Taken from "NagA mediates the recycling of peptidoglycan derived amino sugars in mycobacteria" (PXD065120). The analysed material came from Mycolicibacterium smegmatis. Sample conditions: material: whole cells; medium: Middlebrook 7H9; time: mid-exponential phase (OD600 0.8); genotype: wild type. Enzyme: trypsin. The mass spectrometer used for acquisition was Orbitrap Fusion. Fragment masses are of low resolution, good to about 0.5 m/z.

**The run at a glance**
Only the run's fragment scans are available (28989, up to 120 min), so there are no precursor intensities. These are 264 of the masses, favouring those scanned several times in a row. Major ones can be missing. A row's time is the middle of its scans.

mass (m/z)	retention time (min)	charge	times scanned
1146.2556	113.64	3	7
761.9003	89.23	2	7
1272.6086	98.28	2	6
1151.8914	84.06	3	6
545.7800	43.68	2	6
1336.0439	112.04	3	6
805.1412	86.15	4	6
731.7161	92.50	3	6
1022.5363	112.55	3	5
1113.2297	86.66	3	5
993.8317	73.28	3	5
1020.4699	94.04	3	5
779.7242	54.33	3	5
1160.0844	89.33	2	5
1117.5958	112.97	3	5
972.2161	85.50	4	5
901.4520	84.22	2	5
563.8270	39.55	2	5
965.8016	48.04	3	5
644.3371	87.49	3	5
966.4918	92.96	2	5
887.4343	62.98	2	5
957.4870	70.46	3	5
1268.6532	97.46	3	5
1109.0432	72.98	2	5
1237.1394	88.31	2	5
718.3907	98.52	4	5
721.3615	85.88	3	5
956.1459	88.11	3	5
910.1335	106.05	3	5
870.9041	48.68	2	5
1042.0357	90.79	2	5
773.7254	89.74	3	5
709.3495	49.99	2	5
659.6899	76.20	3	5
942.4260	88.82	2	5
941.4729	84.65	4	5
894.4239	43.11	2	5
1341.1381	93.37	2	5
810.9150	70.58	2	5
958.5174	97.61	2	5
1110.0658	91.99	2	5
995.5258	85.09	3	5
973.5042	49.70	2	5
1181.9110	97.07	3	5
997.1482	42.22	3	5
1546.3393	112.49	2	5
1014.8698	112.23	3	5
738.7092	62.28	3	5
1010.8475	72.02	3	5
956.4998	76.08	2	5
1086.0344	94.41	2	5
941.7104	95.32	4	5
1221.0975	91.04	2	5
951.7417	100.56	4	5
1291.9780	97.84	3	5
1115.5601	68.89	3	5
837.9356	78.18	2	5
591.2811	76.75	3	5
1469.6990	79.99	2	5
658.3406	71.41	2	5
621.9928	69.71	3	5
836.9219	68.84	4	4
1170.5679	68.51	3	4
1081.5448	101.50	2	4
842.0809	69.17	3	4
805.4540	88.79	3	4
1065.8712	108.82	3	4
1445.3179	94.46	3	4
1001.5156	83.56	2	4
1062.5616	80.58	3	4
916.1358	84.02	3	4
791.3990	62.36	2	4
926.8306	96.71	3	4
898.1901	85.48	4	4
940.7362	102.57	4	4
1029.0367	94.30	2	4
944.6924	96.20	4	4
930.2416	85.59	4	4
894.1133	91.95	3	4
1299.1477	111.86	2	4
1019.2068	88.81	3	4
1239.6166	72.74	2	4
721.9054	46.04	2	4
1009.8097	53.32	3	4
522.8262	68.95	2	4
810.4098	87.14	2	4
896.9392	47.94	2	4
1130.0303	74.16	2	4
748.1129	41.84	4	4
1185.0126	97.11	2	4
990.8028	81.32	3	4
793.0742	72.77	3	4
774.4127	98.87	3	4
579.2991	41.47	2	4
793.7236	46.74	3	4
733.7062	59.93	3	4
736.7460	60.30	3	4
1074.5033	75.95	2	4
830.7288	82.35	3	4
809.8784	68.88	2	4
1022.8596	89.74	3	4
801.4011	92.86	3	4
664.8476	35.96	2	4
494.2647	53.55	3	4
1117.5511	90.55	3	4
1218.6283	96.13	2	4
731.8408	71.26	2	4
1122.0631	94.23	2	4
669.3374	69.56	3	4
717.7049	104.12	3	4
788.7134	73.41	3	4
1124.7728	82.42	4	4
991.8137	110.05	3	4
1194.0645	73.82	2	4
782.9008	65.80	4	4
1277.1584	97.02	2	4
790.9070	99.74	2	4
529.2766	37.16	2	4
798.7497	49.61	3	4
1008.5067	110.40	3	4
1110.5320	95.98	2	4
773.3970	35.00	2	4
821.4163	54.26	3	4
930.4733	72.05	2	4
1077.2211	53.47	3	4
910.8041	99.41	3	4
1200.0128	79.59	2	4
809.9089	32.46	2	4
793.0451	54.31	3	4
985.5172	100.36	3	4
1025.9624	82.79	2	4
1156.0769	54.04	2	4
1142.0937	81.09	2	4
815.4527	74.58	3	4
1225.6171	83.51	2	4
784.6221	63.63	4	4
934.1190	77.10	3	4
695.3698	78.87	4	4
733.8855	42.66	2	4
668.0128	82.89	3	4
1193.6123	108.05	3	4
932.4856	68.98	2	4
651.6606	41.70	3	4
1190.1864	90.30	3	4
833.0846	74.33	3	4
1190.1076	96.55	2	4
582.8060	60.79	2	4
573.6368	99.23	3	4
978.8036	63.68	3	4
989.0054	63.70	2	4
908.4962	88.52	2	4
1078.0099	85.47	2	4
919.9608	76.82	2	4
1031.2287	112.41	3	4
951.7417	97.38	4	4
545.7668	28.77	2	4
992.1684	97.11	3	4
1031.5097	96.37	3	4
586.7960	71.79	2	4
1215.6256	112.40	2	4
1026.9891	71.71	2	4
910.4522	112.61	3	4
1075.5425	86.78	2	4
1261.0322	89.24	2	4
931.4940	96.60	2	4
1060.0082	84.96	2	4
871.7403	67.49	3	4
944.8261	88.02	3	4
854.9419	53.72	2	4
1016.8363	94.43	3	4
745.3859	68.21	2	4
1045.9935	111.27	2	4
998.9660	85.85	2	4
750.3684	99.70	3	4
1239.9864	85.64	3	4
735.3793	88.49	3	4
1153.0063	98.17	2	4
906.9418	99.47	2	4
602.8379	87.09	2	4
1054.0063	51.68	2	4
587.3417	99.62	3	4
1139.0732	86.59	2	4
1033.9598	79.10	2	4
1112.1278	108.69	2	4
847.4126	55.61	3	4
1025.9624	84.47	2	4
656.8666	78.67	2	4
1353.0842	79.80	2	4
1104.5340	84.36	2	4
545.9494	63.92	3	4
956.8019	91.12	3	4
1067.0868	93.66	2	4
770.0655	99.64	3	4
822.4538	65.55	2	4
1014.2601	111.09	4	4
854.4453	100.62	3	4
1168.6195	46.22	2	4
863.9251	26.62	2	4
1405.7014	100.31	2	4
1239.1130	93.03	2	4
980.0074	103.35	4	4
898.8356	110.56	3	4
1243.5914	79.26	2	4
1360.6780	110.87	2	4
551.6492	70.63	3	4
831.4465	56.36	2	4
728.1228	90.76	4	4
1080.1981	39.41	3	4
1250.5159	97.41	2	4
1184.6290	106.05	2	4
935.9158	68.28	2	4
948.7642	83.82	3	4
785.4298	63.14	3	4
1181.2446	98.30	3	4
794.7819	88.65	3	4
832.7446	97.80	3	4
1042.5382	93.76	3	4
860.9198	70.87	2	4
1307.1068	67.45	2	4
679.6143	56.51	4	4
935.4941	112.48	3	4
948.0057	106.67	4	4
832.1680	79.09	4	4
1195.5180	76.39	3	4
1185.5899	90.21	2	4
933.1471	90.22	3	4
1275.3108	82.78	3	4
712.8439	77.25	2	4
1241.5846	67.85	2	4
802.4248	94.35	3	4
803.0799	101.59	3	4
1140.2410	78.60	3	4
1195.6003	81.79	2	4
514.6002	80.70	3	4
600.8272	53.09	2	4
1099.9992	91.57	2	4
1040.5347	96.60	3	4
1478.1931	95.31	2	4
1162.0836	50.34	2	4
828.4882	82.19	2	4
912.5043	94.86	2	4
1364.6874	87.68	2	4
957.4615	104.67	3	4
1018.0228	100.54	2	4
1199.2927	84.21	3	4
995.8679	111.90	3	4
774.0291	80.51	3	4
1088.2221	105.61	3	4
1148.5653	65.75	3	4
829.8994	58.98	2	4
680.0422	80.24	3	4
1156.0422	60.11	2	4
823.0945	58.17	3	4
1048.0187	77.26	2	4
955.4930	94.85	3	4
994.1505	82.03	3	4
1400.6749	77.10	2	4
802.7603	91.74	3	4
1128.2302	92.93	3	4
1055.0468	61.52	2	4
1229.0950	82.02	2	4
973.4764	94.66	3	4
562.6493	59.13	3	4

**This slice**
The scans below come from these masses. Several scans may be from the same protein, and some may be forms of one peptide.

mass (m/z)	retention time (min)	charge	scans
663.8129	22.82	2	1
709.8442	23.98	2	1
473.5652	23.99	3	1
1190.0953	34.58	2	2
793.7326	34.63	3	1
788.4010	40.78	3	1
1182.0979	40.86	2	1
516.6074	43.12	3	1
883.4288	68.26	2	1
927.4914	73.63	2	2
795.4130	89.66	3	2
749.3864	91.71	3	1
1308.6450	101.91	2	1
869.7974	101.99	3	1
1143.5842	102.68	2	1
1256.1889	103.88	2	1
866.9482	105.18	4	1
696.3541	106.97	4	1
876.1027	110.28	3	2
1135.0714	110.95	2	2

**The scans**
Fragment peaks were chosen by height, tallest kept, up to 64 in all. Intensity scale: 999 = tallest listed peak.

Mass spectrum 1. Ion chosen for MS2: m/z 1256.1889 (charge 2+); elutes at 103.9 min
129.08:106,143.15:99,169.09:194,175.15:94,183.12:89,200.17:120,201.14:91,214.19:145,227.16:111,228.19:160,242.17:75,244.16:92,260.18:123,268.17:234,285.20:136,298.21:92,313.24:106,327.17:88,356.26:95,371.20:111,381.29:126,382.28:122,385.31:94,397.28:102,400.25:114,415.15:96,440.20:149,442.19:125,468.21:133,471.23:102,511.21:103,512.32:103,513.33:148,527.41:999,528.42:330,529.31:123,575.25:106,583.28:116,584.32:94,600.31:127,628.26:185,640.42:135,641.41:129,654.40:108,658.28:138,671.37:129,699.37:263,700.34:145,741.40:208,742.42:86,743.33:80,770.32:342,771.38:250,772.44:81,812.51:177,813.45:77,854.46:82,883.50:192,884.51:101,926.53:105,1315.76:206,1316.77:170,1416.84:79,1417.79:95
What it could be:
1. AAAVEADAALLVTPEYNATIPAVLK, 0.99
Protein: NADPH-dependent FMN reductase (MSMEI_0987, I7FIU5)
Matched peaks: 260.18: y2, 527.41: y5, 640.42: y6, 741.40: y7, 812.51: y8, 926.53: y9, 1315.76: y12, 1416.84: y13, 143.15: b2, 214.19: b3, 313.24: b4, 442.19: b5, 513.33: b6, 628.26: b7, 699.37: b8, 770.32: b9, 883.50: b10, 129.08: y1-H2O, 242.17: y2-H2O, 285.20: a4, 600.31: a7, 671.37: a8, 528.42: y5 M+1, 700.34: b8 M+1, 813.45: y8 M+1, 884.51: b10 M+1, 1316.77: y12 M+1

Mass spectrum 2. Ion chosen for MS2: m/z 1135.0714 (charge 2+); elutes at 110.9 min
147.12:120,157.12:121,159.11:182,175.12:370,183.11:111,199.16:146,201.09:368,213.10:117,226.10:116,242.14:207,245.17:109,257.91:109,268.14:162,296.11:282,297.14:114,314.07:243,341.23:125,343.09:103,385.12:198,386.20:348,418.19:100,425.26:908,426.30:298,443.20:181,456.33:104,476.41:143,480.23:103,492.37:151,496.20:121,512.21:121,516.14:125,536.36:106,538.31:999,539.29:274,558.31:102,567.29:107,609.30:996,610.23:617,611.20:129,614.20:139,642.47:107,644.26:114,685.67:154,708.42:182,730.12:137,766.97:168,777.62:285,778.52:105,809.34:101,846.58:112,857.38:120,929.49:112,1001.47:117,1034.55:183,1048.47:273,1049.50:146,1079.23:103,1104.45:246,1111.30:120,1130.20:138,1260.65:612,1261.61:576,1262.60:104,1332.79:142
What it could be:
1. (pyro)-QLAELAVETAPDGVDLQVFDR, 0.99
Protein: NADPH-dependent FMN reductase (MSMEI_0987, I7FIU5)
Matched peaks: 175.12: y1, 536.36: y4, 1048.47: y9, 1260.65: y11, 296.11: b3, 425.26: b4, 538.31: b5, 609.30: b6, 708.42: b7, 157.12: y1-H2O, 268.14: a3, 426.30: b4 M+1, 539.29: b5 M+1, 1049.50: y9 M+1, 1261.61: y11 M+1

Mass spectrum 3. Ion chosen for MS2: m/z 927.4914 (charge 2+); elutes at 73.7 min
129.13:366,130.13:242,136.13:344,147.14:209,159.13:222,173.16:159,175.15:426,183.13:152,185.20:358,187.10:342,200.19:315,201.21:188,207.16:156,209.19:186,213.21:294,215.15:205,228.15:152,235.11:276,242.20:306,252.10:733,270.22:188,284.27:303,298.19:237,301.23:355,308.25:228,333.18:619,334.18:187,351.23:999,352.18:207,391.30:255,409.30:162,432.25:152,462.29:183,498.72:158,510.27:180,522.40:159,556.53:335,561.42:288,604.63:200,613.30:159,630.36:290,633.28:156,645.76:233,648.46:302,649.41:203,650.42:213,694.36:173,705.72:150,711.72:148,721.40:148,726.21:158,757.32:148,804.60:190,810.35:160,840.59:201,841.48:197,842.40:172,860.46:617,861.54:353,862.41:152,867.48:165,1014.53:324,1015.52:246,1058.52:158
What it could be:
1. HNVPLSPDPGPPLTLQAT, 0.99
Protein: Penicillin-binding protein PbpB (pbpB, A0R022)
Matched peaks: 432.25: y4, 840.59: y8, 252.10: b2, 351.23: b3, 561.42: b5, 648.46: b6, 860.46: b8, 1014.53: b10, 556.53: b11^2+, 173.16: y2-H2O, 301.23: y3-H2O, 235.11: b2-NH3, 333.18: b3-H2O, 630.36: b6-H2O, 352.18: b3 M+1, 861.54: b8 M+1, 1015.52: b10 M+1

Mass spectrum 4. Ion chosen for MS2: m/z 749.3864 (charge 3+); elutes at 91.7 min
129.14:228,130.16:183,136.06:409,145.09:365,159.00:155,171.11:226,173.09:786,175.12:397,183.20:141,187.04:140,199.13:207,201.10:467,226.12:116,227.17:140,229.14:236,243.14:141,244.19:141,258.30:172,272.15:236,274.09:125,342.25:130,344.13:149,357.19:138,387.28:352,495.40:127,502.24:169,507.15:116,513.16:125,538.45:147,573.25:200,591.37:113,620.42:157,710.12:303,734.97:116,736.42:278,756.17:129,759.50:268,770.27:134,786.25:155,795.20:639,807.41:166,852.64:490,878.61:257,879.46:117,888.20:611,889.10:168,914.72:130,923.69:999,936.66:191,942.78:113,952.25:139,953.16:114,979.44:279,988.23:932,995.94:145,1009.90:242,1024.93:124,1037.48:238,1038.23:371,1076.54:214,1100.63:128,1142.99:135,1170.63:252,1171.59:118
What it could be:
1. TAVEAADAVIAVSSGMRDDVLR, 0.99
Protein: Alpha-maltose-1-phosphate synthase (glgM, A0R2E2)
Matched peaks: 175.12: y1, 387.28: y3, 502.24: y4, 710.12: y13^2+, 759.50: y14^2+, 795.20: y15^2+, 852.64: y16^2+, 888.20: y17^2+, 923.69: y18^2+, 988.23: y19^2+, 1037.48: y20^2+, 173.09: b2, 272.15: b3, 145.09: a2, 244.19: a3

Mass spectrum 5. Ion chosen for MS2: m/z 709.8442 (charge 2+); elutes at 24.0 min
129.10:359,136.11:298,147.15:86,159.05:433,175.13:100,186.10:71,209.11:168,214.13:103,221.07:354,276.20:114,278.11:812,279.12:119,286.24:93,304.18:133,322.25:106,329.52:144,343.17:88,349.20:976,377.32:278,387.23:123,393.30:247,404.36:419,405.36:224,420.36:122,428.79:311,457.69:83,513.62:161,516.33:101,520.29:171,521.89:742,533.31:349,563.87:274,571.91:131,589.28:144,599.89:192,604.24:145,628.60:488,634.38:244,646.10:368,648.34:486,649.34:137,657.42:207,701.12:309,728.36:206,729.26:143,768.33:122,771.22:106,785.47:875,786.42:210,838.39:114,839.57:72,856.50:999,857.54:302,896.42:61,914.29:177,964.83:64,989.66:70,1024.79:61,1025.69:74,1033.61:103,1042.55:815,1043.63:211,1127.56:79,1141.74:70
What it could be:
1. YGGVWAHDETRK, 0.99
Protein: NADPH-dependent FMN reductase (MSMEI_0987, I7FIU5)
Matched peaks: 147.15: y1, 404.36: y3, 533.31: y4, 648.34: y5, 785.47: y6, 393.30: y6^2+, 856.50: y7, 428.79: y7^2+, 1042.55: y8, 521.89: y8^2+, 1141.74: y9, 599.89: y10^2+, 628.60: y11^2+, 221.07: b2, 278.11: b3, 377.32: b4, 634.38: b6, 129.10: y1-H2O, 286.24: y2-NH3, 387.23: y3-NH3, 516.33: y4-NH3, 1025.69: y8-NH3, 349.20: a4, 701.12: precursor-H2O^2+, 159.05: immonium W, 649.34: y5 M+1, 786.42: y6 M+1, 857.54: y7 M+1, 1043.63: y8 M+1

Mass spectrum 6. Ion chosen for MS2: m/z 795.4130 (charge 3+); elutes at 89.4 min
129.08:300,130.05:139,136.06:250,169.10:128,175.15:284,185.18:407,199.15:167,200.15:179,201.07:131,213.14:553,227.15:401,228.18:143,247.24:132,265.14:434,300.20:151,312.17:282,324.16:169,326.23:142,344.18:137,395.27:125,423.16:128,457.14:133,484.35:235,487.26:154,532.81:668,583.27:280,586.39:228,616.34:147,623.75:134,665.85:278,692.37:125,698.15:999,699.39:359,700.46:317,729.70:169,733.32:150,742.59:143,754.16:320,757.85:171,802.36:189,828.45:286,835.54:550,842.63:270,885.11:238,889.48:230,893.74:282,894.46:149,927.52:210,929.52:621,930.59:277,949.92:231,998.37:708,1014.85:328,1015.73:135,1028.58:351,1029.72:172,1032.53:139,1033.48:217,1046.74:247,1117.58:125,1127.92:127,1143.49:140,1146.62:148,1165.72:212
What it could be:
1. EYPPEVYGGAGVHVTELVAQLR, 0.99
Protein: Alpha-maltose-1-phosphate synthase (glgM, A0R2E2)
Matched peaks: 175.15: y1, 487.26: y4, 586.39: y5, 699.39: y6, 828.45: y7, 929.52: y8, 1028.58: y9, 1165.72: y10, 583.27: y10^2+, 754.16: y15^2+, 835.54: y16^2+, 885.11: y17^2+, 998.37: y19^2+, 665.85: y19^3+, 1046.74: y20^2+, 698.15: y20^3+, 616.34: b5, 265.14: a2, 949.92: b18^2+ or y18^2+, 136.06: immonium Y, 930.59: y8 M+1, 1029.72: y9 M+1

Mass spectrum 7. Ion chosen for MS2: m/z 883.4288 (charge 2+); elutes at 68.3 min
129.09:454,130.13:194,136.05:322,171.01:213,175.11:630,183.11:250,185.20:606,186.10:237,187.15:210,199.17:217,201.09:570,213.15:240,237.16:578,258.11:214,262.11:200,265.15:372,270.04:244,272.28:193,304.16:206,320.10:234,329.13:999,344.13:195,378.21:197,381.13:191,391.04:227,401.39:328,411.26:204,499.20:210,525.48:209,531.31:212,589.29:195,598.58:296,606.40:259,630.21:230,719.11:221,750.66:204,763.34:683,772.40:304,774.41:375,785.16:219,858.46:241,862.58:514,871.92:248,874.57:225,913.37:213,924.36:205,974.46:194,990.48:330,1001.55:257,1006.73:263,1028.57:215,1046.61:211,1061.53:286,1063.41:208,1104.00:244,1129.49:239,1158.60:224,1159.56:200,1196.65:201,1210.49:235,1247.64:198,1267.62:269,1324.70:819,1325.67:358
What it could be:
1. AEQLGGGYQVSSWVER, 0.99
Protein: Alpha-maltose-1-phosphate synthase (glgM, A0R2E2)
Matched peaks: 175.11: y1, 304.16: y2, 589.29: y4, 763.34: y6, 862.58: y7, 990.48: y8, 1210.49: y10, 1267.62: y11, 1324.70: y12, 201.09: b2, 329.13: b3, 499.20: b5, 183.11: b2-H2O, 874.57: precursor-H2O^2+, 136.05: immonium Y, 1325.67: y12 M+1

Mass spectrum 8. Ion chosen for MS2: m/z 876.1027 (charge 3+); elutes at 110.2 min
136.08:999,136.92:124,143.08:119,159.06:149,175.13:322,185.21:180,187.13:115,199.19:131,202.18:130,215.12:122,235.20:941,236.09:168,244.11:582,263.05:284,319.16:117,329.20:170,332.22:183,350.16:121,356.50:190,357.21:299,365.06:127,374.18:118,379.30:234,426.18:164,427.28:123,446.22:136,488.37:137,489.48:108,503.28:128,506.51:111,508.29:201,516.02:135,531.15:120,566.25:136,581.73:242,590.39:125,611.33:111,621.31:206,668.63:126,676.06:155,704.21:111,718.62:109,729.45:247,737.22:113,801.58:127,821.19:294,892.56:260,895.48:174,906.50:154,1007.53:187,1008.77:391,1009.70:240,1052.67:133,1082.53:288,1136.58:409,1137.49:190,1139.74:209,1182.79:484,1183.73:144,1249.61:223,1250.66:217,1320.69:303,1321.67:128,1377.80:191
What it could be:
1. VYSNFGFGLLAHAIEDAAEIEFGR, 0.99
Protein: Beta-lactamase (MSMEI_4237, I7FPQ1)
Matched peaks: 175.13: y1, 379.30: y3, 508.29: y4, 621.31: y5, 892.56: y8, 1007.53: y9, 1136.58: y10, 1249.61: y11, 1320.69: y12, 729.45: y13^2+, 906.50: y17^2+, 1008.77: y19^2+, 1082.53: y20^2+, 1182.79: y22^2+, 263.05: b2, 350.16: b3, 611.33: b5, 1377.80: b13, 215.12: y2-NH3, 332.22: b3-H2O, 446.22: b4-H2O, 801.58: b15-H2O^2+, 235.20: a2, 136.08: immonium Y, 1137.49: y10 M+1, 1250.66: y11 M+1, 1321.67: y12 M+1

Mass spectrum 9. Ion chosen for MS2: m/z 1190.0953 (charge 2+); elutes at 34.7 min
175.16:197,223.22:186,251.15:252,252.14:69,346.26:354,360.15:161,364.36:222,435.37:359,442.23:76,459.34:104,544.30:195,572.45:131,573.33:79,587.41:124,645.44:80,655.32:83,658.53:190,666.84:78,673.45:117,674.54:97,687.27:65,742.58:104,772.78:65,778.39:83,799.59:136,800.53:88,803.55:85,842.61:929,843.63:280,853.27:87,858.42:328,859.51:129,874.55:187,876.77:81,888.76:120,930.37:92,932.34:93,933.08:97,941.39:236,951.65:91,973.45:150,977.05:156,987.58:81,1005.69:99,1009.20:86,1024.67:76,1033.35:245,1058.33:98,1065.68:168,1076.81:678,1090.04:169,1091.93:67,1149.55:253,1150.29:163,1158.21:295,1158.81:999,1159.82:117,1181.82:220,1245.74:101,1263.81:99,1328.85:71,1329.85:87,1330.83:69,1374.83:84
What it could be:
1. HLLAHTSGVAM(ox)NSADTVAQVGQR, 0.99
Protein: Beta-lactamase (MSMEI_4237, I7FPQ1)
Matched peaks: 175.16: y1, 360.15: y3, 459.34: y4, 587.41: y5, 658.53: y6, 858.42: y8, 973.45: y9, 1245.74: y12, 251.15: b2, 364.36: b3, 435.37: b4, 572.45: b5, 673.45: b6, 987.58: b10, 442.23: y4-NH3, 772.78: y15-H2O^2+, 346.26: b3-H2O, 655.32: b6-H2O, 742.58: b7-H2O, 799.59: b8-H2O, 223.22: a2, 544.30: a5, 645.44: a6, 800.53: b8-H2O M+1, 859.51: y8 M+1

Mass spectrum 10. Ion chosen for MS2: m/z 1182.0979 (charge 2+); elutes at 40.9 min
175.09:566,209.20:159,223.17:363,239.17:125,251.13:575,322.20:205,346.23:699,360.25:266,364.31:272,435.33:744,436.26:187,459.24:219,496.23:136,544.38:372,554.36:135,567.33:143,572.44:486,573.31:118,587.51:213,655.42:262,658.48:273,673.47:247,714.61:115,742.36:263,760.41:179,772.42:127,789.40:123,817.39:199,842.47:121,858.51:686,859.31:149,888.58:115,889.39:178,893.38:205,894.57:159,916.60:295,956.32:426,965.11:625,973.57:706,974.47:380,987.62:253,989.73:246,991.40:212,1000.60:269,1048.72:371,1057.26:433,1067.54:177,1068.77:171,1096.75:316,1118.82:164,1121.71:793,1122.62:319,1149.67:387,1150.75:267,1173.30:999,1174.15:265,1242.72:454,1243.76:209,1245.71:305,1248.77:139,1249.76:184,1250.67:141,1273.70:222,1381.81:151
Against scan 9, this peptide measures about 15.99 Da lighter. Shared peaks include that scan's y1, y3, y4, y5, y6, y8, y9 and y12.
What it could be:
1. HLLAHTSGVAMNSADTVAQVGQR, 0.99
Protein: Beta-lactamase (MSMEI_4237, I7FPQ1)
Matched peaks: 175.09: y1, 360.25: y3, 459.24: y4, 587.51: y5, 658.48: y6, 858.51: y8, 973.57: y9, 1245.71: y12, 965.11: y19^2+, 1000.60: y20^2+, 1057.26: y21^2+, 251.13: b2, 364.31: b3, 435.33: b4, 572.44: b5, 673.47: b6, 760.41: b7, 817.39: b8, 916.60: b9, 987.62: b10, 346.23: b3-H2O, 554.36: b5-H2O, 655.42: b6-H2O, 223.17: a2, 544.38: a5, 888.58: a9, 1173.30: precursor-H2O^2+, 436.26: b4 M+1, 573.31: b5 M+1, 859.31: y8 M+1, 974.47: y9 M+1

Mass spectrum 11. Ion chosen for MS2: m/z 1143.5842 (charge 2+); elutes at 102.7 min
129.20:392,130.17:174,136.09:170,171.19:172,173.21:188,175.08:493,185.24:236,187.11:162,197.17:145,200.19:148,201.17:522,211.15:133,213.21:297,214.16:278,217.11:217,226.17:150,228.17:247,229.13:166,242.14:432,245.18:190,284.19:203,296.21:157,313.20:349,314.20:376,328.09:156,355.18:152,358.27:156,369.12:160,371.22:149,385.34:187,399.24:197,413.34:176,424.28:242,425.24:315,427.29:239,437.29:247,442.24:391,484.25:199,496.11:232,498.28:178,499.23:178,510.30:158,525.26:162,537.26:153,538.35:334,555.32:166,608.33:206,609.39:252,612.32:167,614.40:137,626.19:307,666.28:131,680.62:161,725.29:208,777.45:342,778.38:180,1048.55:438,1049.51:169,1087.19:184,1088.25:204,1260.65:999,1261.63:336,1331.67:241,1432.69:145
Compared with scan 2, this peptide measures about 17.03 Da heavier. Recurring here: that scan's y1, y9 and y11. Moved by the same mass: that scan's b3 to 313.20, b4 to 442.24, b5 to 555.32, b6 to 626.19, b7 to 725.29.
What it could be:
1. QLAELAVETAPDGVDLQVFDR, 0.99
Protein: NADPH-dependent FMN reductase (MSMEI_0987, I7FIU5)
Matched peaks: 175.08: y1, 437.29: y3, 777.45: y6, 1048.55: y9, 1260.65: y11, 1331.67: y12, 666.28: y12^2+, 1432.69: y13, 242.14: b2, 313.20: b3, 442.24: b4, 555.32: b5, 626.19: b6, 725.29: b7, 296.21: b3-NH3, 424.28: b4-H2O, 425.24: b4-NH3, 537.26: b5-H2O, 538.35: b5-NH3, 608.33: b6-H2O, 609.39: b6-NH3, 778.38: y6 M+1, 1049.51: y9 M+1, 1261.63: y11 M+1

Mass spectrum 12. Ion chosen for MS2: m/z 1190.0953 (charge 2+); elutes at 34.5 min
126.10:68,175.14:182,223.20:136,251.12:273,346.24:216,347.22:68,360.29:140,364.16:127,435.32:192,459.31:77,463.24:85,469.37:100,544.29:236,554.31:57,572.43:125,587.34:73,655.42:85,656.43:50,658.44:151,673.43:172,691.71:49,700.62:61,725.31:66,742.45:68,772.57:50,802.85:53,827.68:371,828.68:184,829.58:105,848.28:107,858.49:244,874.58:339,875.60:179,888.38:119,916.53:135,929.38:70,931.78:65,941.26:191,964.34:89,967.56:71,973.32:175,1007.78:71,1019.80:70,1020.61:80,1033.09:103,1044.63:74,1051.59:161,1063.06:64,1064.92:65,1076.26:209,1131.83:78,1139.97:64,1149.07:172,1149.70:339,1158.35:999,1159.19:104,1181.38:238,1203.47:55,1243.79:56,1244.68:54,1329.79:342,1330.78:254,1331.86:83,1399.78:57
The same precursor as scan 9 and at about the same time. Recurring here: that scan's b5, b6, y1, y3, y4, y5, y6 and y8.
What it could be:
1. HLLAHTSGVAM(ox)NSADTVAQVGQR, 0.99
Protein: Beta-lactamase (MSMEI_4237, I7FPQ1)
Matched peaks: 175.14: y1, 360.29: y3, 459.31: y4, 587.34: y5, 658.44: y6, 858.49: y8, 1044.63: y10, 251.12: b2, 364.16: b3, 435.32: b4, 572.43: b5, 673.43: b6, 916.53: b9, 346.24: b3-H2O, 554.31: b5-H2O, 655.42: b6-H2O, 742.45: b7-H2O, 223.20: a2, 544.29: a5, 1181.38: precursor-H2O^2+

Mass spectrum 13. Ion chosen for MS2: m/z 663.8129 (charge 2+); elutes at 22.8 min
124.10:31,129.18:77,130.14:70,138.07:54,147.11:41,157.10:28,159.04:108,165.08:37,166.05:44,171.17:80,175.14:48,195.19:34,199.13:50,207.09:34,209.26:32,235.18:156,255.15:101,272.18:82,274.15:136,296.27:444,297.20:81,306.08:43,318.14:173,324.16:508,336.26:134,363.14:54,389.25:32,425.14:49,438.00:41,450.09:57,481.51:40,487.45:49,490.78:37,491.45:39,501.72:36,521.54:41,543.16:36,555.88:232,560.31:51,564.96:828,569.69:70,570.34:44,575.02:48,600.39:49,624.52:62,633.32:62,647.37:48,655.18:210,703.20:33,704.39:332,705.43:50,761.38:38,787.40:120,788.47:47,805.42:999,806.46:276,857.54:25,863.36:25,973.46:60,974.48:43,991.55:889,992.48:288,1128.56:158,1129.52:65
What it could be:
1. TPHWTGSSNSPR, 0.99
Protein: Beta-lactamase (MSMEI_4237, I7FPQ1)
Matched peaks: 175.14: y1, 272.18: y2, 560.31: y5, 647.37: y6, 324.16: y6^2+, 704.39: y7, 805.42: y8, 991.55: y9, 1128.56: y10, 564.96: y10^2+, 199.13: b2, 336.26: b3, 157.10: y1-H2O, 255.15: y2-NH3, 787.40: y8-H2O, 973.46: y9-H2O, 555.88: y10-H2O^2+, 318.14: b3-H2O, 171.17: a2, 655.18: precursor-H2O^2+, 159.04: immonium W, 705.43: y7 M+1, 806.46: y8 M+1, 992.48: y9 M+1, 1129.52: y10 M+1

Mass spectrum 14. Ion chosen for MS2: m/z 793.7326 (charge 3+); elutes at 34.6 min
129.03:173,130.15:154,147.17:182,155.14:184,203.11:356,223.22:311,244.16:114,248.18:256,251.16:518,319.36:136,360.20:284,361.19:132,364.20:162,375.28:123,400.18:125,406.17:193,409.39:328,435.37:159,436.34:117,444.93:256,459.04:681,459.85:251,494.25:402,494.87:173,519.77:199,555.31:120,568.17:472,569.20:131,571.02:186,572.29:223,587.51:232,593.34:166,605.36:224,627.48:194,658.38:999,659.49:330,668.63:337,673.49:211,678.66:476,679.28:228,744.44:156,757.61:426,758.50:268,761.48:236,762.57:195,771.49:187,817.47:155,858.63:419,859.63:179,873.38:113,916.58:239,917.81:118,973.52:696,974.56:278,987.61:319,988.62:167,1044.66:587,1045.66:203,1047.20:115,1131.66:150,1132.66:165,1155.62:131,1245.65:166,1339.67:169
Same neutral mass as scan 9, at another charge and at about the same time. The peaks in common include scan 9's b6, b10, y3, y5, y6, y8, y9 and y12.
What it could be:
1. HLLAHTSGVAM(ox)NSADTVAQVGQR, 0.99
Protein: Beta-lactamase (MSMEI_4237, I7FPQ1)
Matched peaks: 360.20: y3, 587.51: y5, 658.38: y6, 757.61: y7, 858.63: y8, 973.52: y9, 1044.66: y10, 1131.66: y11, 1245.65: y12, 251.16: b2, 364.20: b3, 435.37: b4, 572.29: b5, 673.49: b6, 817.47: b8, 409.39: b8^2+, 916.58: b9, 987.61: b10, 494.25: b10^2+, 568.17: b11^2+, 668.63: b13^2+, 761.48: b15^2+, 223.22: a2, 459.04: b9^2+ or y4, 659.49: y6 M+1, 758.50: y7 M+1, 859.63: y8 M+1, 974.56: y9 M+1, 988.62: b10 M+1, 1045.66: y10 M+1

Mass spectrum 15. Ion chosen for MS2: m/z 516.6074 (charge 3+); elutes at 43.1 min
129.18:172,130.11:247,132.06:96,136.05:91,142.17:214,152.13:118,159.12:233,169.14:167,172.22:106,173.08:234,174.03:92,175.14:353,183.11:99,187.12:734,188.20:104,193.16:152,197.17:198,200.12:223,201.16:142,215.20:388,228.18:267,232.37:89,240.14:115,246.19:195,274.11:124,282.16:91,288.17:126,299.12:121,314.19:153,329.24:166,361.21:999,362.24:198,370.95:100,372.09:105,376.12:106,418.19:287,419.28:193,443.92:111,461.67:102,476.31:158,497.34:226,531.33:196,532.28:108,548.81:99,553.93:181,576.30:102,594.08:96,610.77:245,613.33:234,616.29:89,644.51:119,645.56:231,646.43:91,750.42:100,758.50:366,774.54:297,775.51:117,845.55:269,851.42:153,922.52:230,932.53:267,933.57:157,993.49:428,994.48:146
What it could be:
1. LTLNIAATHHDWR, 0.99
Protein: P40 protein (MSMEG_0261, A0QP38)
Matched peaks: 175.14: y1, 361.21: y2, 476.31: y3, 613.33: y4, 750.42: y5, 851.42: y6, 922.52: y7, 461.67: y7^2+, 993.49: y8, 497.34: y8^2+, 553.93: y9^2+, 610.77: y10^2+, 215.20: b2, 314.19: b6^2+, 197.17: b2-H2O, 187.12: a2, 159.12: immonium W, 362.24: y2 M+1, 994.48: y8 M+1

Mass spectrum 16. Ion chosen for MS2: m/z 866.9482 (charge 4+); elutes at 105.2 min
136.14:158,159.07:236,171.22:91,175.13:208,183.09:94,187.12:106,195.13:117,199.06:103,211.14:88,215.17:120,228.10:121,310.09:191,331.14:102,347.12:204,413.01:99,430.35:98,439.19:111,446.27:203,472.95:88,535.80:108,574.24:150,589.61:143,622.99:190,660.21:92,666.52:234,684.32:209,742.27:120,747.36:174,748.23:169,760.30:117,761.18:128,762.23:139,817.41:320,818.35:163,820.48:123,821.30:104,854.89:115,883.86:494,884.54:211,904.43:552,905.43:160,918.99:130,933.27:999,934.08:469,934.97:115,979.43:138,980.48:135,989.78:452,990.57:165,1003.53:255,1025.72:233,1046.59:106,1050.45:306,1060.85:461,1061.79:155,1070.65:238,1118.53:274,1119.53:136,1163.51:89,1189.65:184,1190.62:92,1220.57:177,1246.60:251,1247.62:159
What it could be:
1. GHDPVQLPIIPGHEFAGVIAAVGADVSGWQVGDR, 0.99
Protein: Alcohol dehydrogenase (MSMEG_2048, A0QU20)
Matched peaks: 175.13: y1, 347.12: y3, 446.27: y4, 574.24: y5, 760.30: y6, 817.41: y7, 904.43: y8, 1003.53: y9, 1118.53: y10, 1189.65: y11, 1246.60: y12, 195.13: b2, 310.09: b3, 747.36: b7, 1070.65: b10, 535.80: b10^2+, 933.27: b18^2+, 989.78: b19^2+, 1060.85: b21^2+, 854.89: b16^2+ or b26^3+, 883.86: b17^2+ or b27^3+, 159.07: immonium W, 818.35: y7 M+1, 905.43: y8 M+1, 1119.53: y10 M+1, 1190.62: y11 M+1, 1247.62: y12 M+1

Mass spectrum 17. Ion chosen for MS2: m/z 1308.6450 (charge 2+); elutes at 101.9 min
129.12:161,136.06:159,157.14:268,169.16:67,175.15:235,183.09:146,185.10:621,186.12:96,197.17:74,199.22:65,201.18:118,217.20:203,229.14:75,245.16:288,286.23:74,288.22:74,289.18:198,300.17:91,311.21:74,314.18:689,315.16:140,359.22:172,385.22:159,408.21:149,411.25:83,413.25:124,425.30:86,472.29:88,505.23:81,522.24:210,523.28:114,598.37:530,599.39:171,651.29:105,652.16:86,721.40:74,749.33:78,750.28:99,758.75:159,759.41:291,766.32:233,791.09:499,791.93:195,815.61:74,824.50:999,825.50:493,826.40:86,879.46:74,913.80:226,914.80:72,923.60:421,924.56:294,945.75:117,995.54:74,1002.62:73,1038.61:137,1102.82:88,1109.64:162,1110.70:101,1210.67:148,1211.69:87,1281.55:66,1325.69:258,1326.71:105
What it could be:
1. LAEVPFYNEDIDTADVPEPAAALR, 0.99
Protein: NADPH-dependent FMN reductase (MSMEI_0987, I7FIU5)
Matched peaks: 175.15: y1, 288.22: y2, 359.22: y3, 598.37: y6, 824.50: y8, 923.60: y9, 1038.61: y10, 1109.64: y11, 1210.67: y12, 1325.69: y13, 1102.82: y20^2+, 185.10: b2, 314.18: b3, 413.25: b4, 286.23: a3, 385.22: a4, 157.14: a2 or y1-H2O, 136.06: immonium Y, 599.39: y6 M+1, 825.50: y8 M+1, 924.56: y9 M+1, 1110.70: y11 M+1, 1211.69: y12 M+1, 1326.71: y13 M+1

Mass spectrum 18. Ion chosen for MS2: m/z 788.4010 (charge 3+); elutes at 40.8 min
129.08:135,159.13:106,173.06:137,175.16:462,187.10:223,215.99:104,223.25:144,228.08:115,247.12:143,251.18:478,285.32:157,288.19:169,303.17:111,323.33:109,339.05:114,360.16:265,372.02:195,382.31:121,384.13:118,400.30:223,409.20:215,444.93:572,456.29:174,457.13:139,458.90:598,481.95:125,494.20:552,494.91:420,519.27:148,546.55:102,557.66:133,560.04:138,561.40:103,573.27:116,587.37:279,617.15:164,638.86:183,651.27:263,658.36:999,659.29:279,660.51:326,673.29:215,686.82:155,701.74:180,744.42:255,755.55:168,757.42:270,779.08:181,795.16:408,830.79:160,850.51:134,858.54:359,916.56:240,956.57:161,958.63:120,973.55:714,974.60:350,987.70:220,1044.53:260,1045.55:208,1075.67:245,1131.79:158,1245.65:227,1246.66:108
The same neutral mass as scan 10, at another charge and at about the same time. Recurring here: that scan's b10, y1, y3, y5, y6, y8, y9 and y12.
What it could be:
1. HLLAHTSGVAMNSADTVAQVGQR, 0.99
Protein: Beta-lactamase (MSMEI_4237, I7FPQ1)
Matched peaks: 175.16: y1, 303.17: y2, 360.16: y3, 587.37: y5, 658.36: y6, 757.42: y7, 858.54: y8, 973.55: y9, 1044.53: y10, 1245.65: y12, 251.18: b2, 673.29: b6, 409.20: b8^2+, 916.56: b9, 458.90: b9^2+, 987.70: b10, 494.20: b10^2+, 560.04: b11^2+, 617.15: b12^2+, 660.51: b13^2+, 744.42: b15-H2O^2+, 795.16: b16-H2O^2+, 223.25: a2, 659.29: y6 M+1, 974.60: y9 M+1, 1045.55: y10 M+1, 1246.66: y12 M+1

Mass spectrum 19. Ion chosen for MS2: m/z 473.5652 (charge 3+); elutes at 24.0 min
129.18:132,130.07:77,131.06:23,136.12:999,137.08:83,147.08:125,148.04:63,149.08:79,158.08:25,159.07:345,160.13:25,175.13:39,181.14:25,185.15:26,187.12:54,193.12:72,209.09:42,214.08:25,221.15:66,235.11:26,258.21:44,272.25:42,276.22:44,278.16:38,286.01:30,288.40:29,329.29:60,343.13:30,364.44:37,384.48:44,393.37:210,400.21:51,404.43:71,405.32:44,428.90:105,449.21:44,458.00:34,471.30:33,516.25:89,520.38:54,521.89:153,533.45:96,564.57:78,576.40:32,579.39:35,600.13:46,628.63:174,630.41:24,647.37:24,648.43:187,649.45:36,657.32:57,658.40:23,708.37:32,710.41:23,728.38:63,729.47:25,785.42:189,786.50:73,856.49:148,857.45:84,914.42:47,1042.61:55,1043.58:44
The same neutral mass as scan 5, at another charge and at about the same time. Recurring here: that scan's y5, y6, y6^2+, y7, y7^2+, y8, y8^2+ and y11^2+.
What it could be:
1. YGGVWAHDETRK, 0.99
Protein: NADPH-dependent FMN reductase (MSMEI_0987, I7FIU5)
Matched peaks: 147.08: y1, 404.43: y3, 533.45: y4, 648.43: y5, 785.42: y6, 393.37: y6^2+, 856.49: y7, 428.90: y7^2+, 1042.61: y8, 521.89: y8^2+, 628.63: y11^2+, 221.15: b2, 278.16: b3, 129.18: y1-H2O, 516.25: y4-NH3, 630.41: y5-H2O, 193.12: a2, 136.12: immonium Y, 159.07: immonium W, 649.45: y5 M+1, 786.50: y6 M+1, 857.45: y7 M+1, 1043.58: y8 M+1

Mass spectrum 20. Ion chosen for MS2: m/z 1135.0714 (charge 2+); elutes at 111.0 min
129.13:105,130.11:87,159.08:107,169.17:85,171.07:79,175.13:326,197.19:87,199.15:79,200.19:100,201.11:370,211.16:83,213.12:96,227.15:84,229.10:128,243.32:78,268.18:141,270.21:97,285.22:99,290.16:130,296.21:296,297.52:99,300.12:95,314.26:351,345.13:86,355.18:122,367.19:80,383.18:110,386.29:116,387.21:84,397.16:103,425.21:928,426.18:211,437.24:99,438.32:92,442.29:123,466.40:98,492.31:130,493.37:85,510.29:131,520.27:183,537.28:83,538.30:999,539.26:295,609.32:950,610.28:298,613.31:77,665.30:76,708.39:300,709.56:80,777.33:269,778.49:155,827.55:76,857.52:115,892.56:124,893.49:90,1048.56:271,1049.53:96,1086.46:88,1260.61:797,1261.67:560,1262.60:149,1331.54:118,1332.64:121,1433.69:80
Same precursor as scan 2 and at about the same time. The peaks in common include that scan's b3, b4, b5, b6, b7, y1, y9 and y11.
What it could be:
1. (pyro)-QLAELAVETAPDGVDLQVFDR, 0.99
Protein: NADPH-dependent FMN reductase (MSMEI_0987, I7FIU5)
Matched peaks: 175.13: y1, 290.16: y2, 437.24: y3, 777.33: y6, 892.56: y7, 1048.56: y9, 1260.61: y11, 1331.54: y12, 296.21: b3, 425.21: b4, 538.30: b5, 609.32: b6, 708.39: b7, 520.27: b5-H2O, 197.19: a2, 268.18: a3, 397.16: a4, 510.29: a5, 426.18: b4 M+1, 539.26: b5 M+1, 610.28: b6 M+1, 709.56: b7 M+1, 778.49: y6 M+1, 893.49: y7 M+1, 1049.53: y9 M+1, 1261.67: y11 M+1, 1332.64: y12 M+1

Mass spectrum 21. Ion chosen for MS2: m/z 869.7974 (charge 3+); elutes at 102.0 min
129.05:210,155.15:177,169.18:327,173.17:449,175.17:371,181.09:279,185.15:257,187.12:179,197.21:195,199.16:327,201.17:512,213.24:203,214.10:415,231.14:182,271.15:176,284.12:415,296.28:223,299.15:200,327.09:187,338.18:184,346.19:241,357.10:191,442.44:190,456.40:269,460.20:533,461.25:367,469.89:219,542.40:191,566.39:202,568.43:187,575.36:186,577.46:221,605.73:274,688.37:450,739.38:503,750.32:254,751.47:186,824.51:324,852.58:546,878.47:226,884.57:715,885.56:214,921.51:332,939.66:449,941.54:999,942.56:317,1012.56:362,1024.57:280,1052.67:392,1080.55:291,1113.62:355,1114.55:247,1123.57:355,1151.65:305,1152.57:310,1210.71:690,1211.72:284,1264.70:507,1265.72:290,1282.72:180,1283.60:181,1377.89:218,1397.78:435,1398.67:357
What it could be:
1. AERPTALISLTEDPTAGPVLDWVR, 0.99
Protein: Urease accessory protein UreG (ureG, I7GA30)
Matched peaks: 175.17: y1, 460.20: y3, 231.14: y3^2+, 575.36: y4, 688.37: y5, 884.57: y7, 941.54: y8, 1012.56: y9, 1113.62: y10, 1210.71: y11, 878.47: y16^2+, 201.17: b2, 357.10: b3, 739.38: b7, 852.58: b8, 939.66: b9, 1052.67: b10, 577.46: b11^2+, 1282.72: b12, 1397.78: b13, 173.17: a2, 885.56: y7 M+1, 942.56: y8 M+1, 1114.55: y10 M+1, 1211.72: y11 M+1, 1283.60: b12 M+1, 1398.67: b13 M+1

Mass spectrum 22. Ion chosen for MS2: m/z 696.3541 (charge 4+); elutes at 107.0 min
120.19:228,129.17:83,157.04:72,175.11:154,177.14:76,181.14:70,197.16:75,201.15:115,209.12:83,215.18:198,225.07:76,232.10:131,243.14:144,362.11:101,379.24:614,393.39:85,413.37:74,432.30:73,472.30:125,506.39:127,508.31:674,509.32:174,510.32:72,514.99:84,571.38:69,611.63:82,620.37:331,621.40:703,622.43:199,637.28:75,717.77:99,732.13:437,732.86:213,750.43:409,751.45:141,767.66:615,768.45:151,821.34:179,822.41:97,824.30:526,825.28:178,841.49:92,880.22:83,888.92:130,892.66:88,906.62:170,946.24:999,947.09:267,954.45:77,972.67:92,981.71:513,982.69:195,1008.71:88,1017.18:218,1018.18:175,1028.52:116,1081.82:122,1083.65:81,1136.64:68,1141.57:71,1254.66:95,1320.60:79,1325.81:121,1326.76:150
Compared with scan 8, the neutral mass is about 156.10 Da heavier. The peaks in common include that scan's y1, y3, y4, y5, y10, y12, y17^2+ and y19^2+. Shifted by that mass: scan 8's b3 to 506.39 (b4 here).
What it could be:
1. RVYSNFGFGLLAHAIEDAAEIEFGR, 0.99
Protein: Beta-lactamase (MSMEI_4237, I7FPQ1)
Matched peaks: 175.11: y1, 232.10: y2, 379.24: y3, 508.31: y4, 621.40: y5, 750.43: y6, 1136.64: y10, 1320.60: y12, 906.62: y17^2+, 1008.71: y19^2+, 506.39: b4, 620.37: b5, 1028.52: b9, 514.99: b9^2+, 1141.57: b10, 571.38: b10^2+, 1254.66: b11, 1325.81: b12, 732.13: b13^2+, 767.66: b14^2+, 888.92: b16^2+, 946.24: b17^2+, 981.71: b18^2+, 1017.18: b19^2+, 1081.82: b20^2+, 215.18: y2-NH3, 954.45: b8-NH3, 972.67: b18-H2O^2+, 129.17: a1, 821.34: y7 or y15^2+, 824.30: b15^2+ or b7, 120.19: immonium F, 509.32: y4 M+1, 622.43: y5 M+1, 751.45: y6 M+1

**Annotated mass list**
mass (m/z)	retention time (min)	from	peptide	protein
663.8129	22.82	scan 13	TPHWTGSSNSPR	Beta-lactamase (I7FPQ1)
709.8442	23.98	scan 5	YGGVWAHDETRK	NADPH-dependent FMN reductase (I7FIU5)
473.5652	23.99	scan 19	YGGVWAHDETRK	NADPH-dependent FMN reductase (I7FIU5)
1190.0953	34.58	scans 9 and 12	HLLAHTSGVAM(ox)NSADTVAQVGQR	Beta-lactamase (I7FPQ1)
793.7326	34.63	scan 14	HLLAHTSGVAM(ox)NSADTVAQVGQR	Beta-lactamase (I7FPQ1)
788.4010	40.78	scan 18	HLLAHTSGVAMNSADTVAQVGQR	Beta-lactamase (I7FPQ1)
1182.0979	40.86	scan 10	HLLAHTSGVAMNSADTVAQVGQR	Beta-lactamase (I7FPQ1)
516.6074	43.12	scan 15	LTLNIAATHHDWR	P40 protein (A0QP38)
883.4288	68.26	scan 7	AEQLGGGYQVSSWVER	glgM
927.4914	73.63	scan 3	HNVPLSPDPGPPLTLQAT	pbpB
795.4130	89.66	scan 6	EYPPEVYGGAGVHVTELVAQLR	glgM
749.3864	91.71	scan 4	TAVEAADAVIAVSSGMRDDVLR	glgM
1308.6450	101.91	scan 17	LAEVPFYNEDIDTADVPEPAAALR	NADPH-dependent FMN reductase (I7FIU5)
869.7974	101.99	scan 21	AERPTALISLTEDPTAGPVLDWVR	ureG
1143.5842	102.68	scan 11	QLAELAVETAPDGVDLQVFDR	NADPH-dependent FMN reductase (I7FIU5)
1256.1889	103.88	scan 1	AAAVEADAALLVTPEYNATIPAVLK	NADPH-dependent FMN reductase (I7FIU5)
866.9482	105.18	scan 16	GHDPVQLPIIPGHEFAGVIAAVGADVSGWQVGDR	Alcohol dehydrogenase (A0QU20)
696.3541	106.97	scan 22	RVYSNFGFGLLAHAIEDAAEIEFGR	Beta-lactamase (I7FPQ1)
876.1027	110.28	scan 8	VYSNFGFGLLAHAIEDAAEIEFGR	Beta-lactamase (I7FPQ1)
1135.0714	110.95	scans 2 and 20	(pyro)-QLAELAVETAPDGVDLQVFDR	NADPH-dependent FMN reductase (I7FIU5)

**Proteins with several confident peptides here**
- Scans 1, 2, 5, 11, 17, 19 and 20: 4 peptides of NADPH-dependent FMN reductase (MSMEI_0987, I7FIU5). These scans cover residues 21-90 and 120-131 of its 187 residues.
- Scans 4, 6 and 7: 3 peptides of Alpha-maltose-1-phosphate synthase (glgM, A0R2E2). These scans cover residues 9-30 and 119-156 of its 387 residues.
- Scans 8, 9, 10, 12, 13, 14, 18 and 22: 4 peptides of Beta-lactamase (MSMEI_4237, I7FPQ1). These scans cover residues 77-124 and 214-225 of its 277 residues.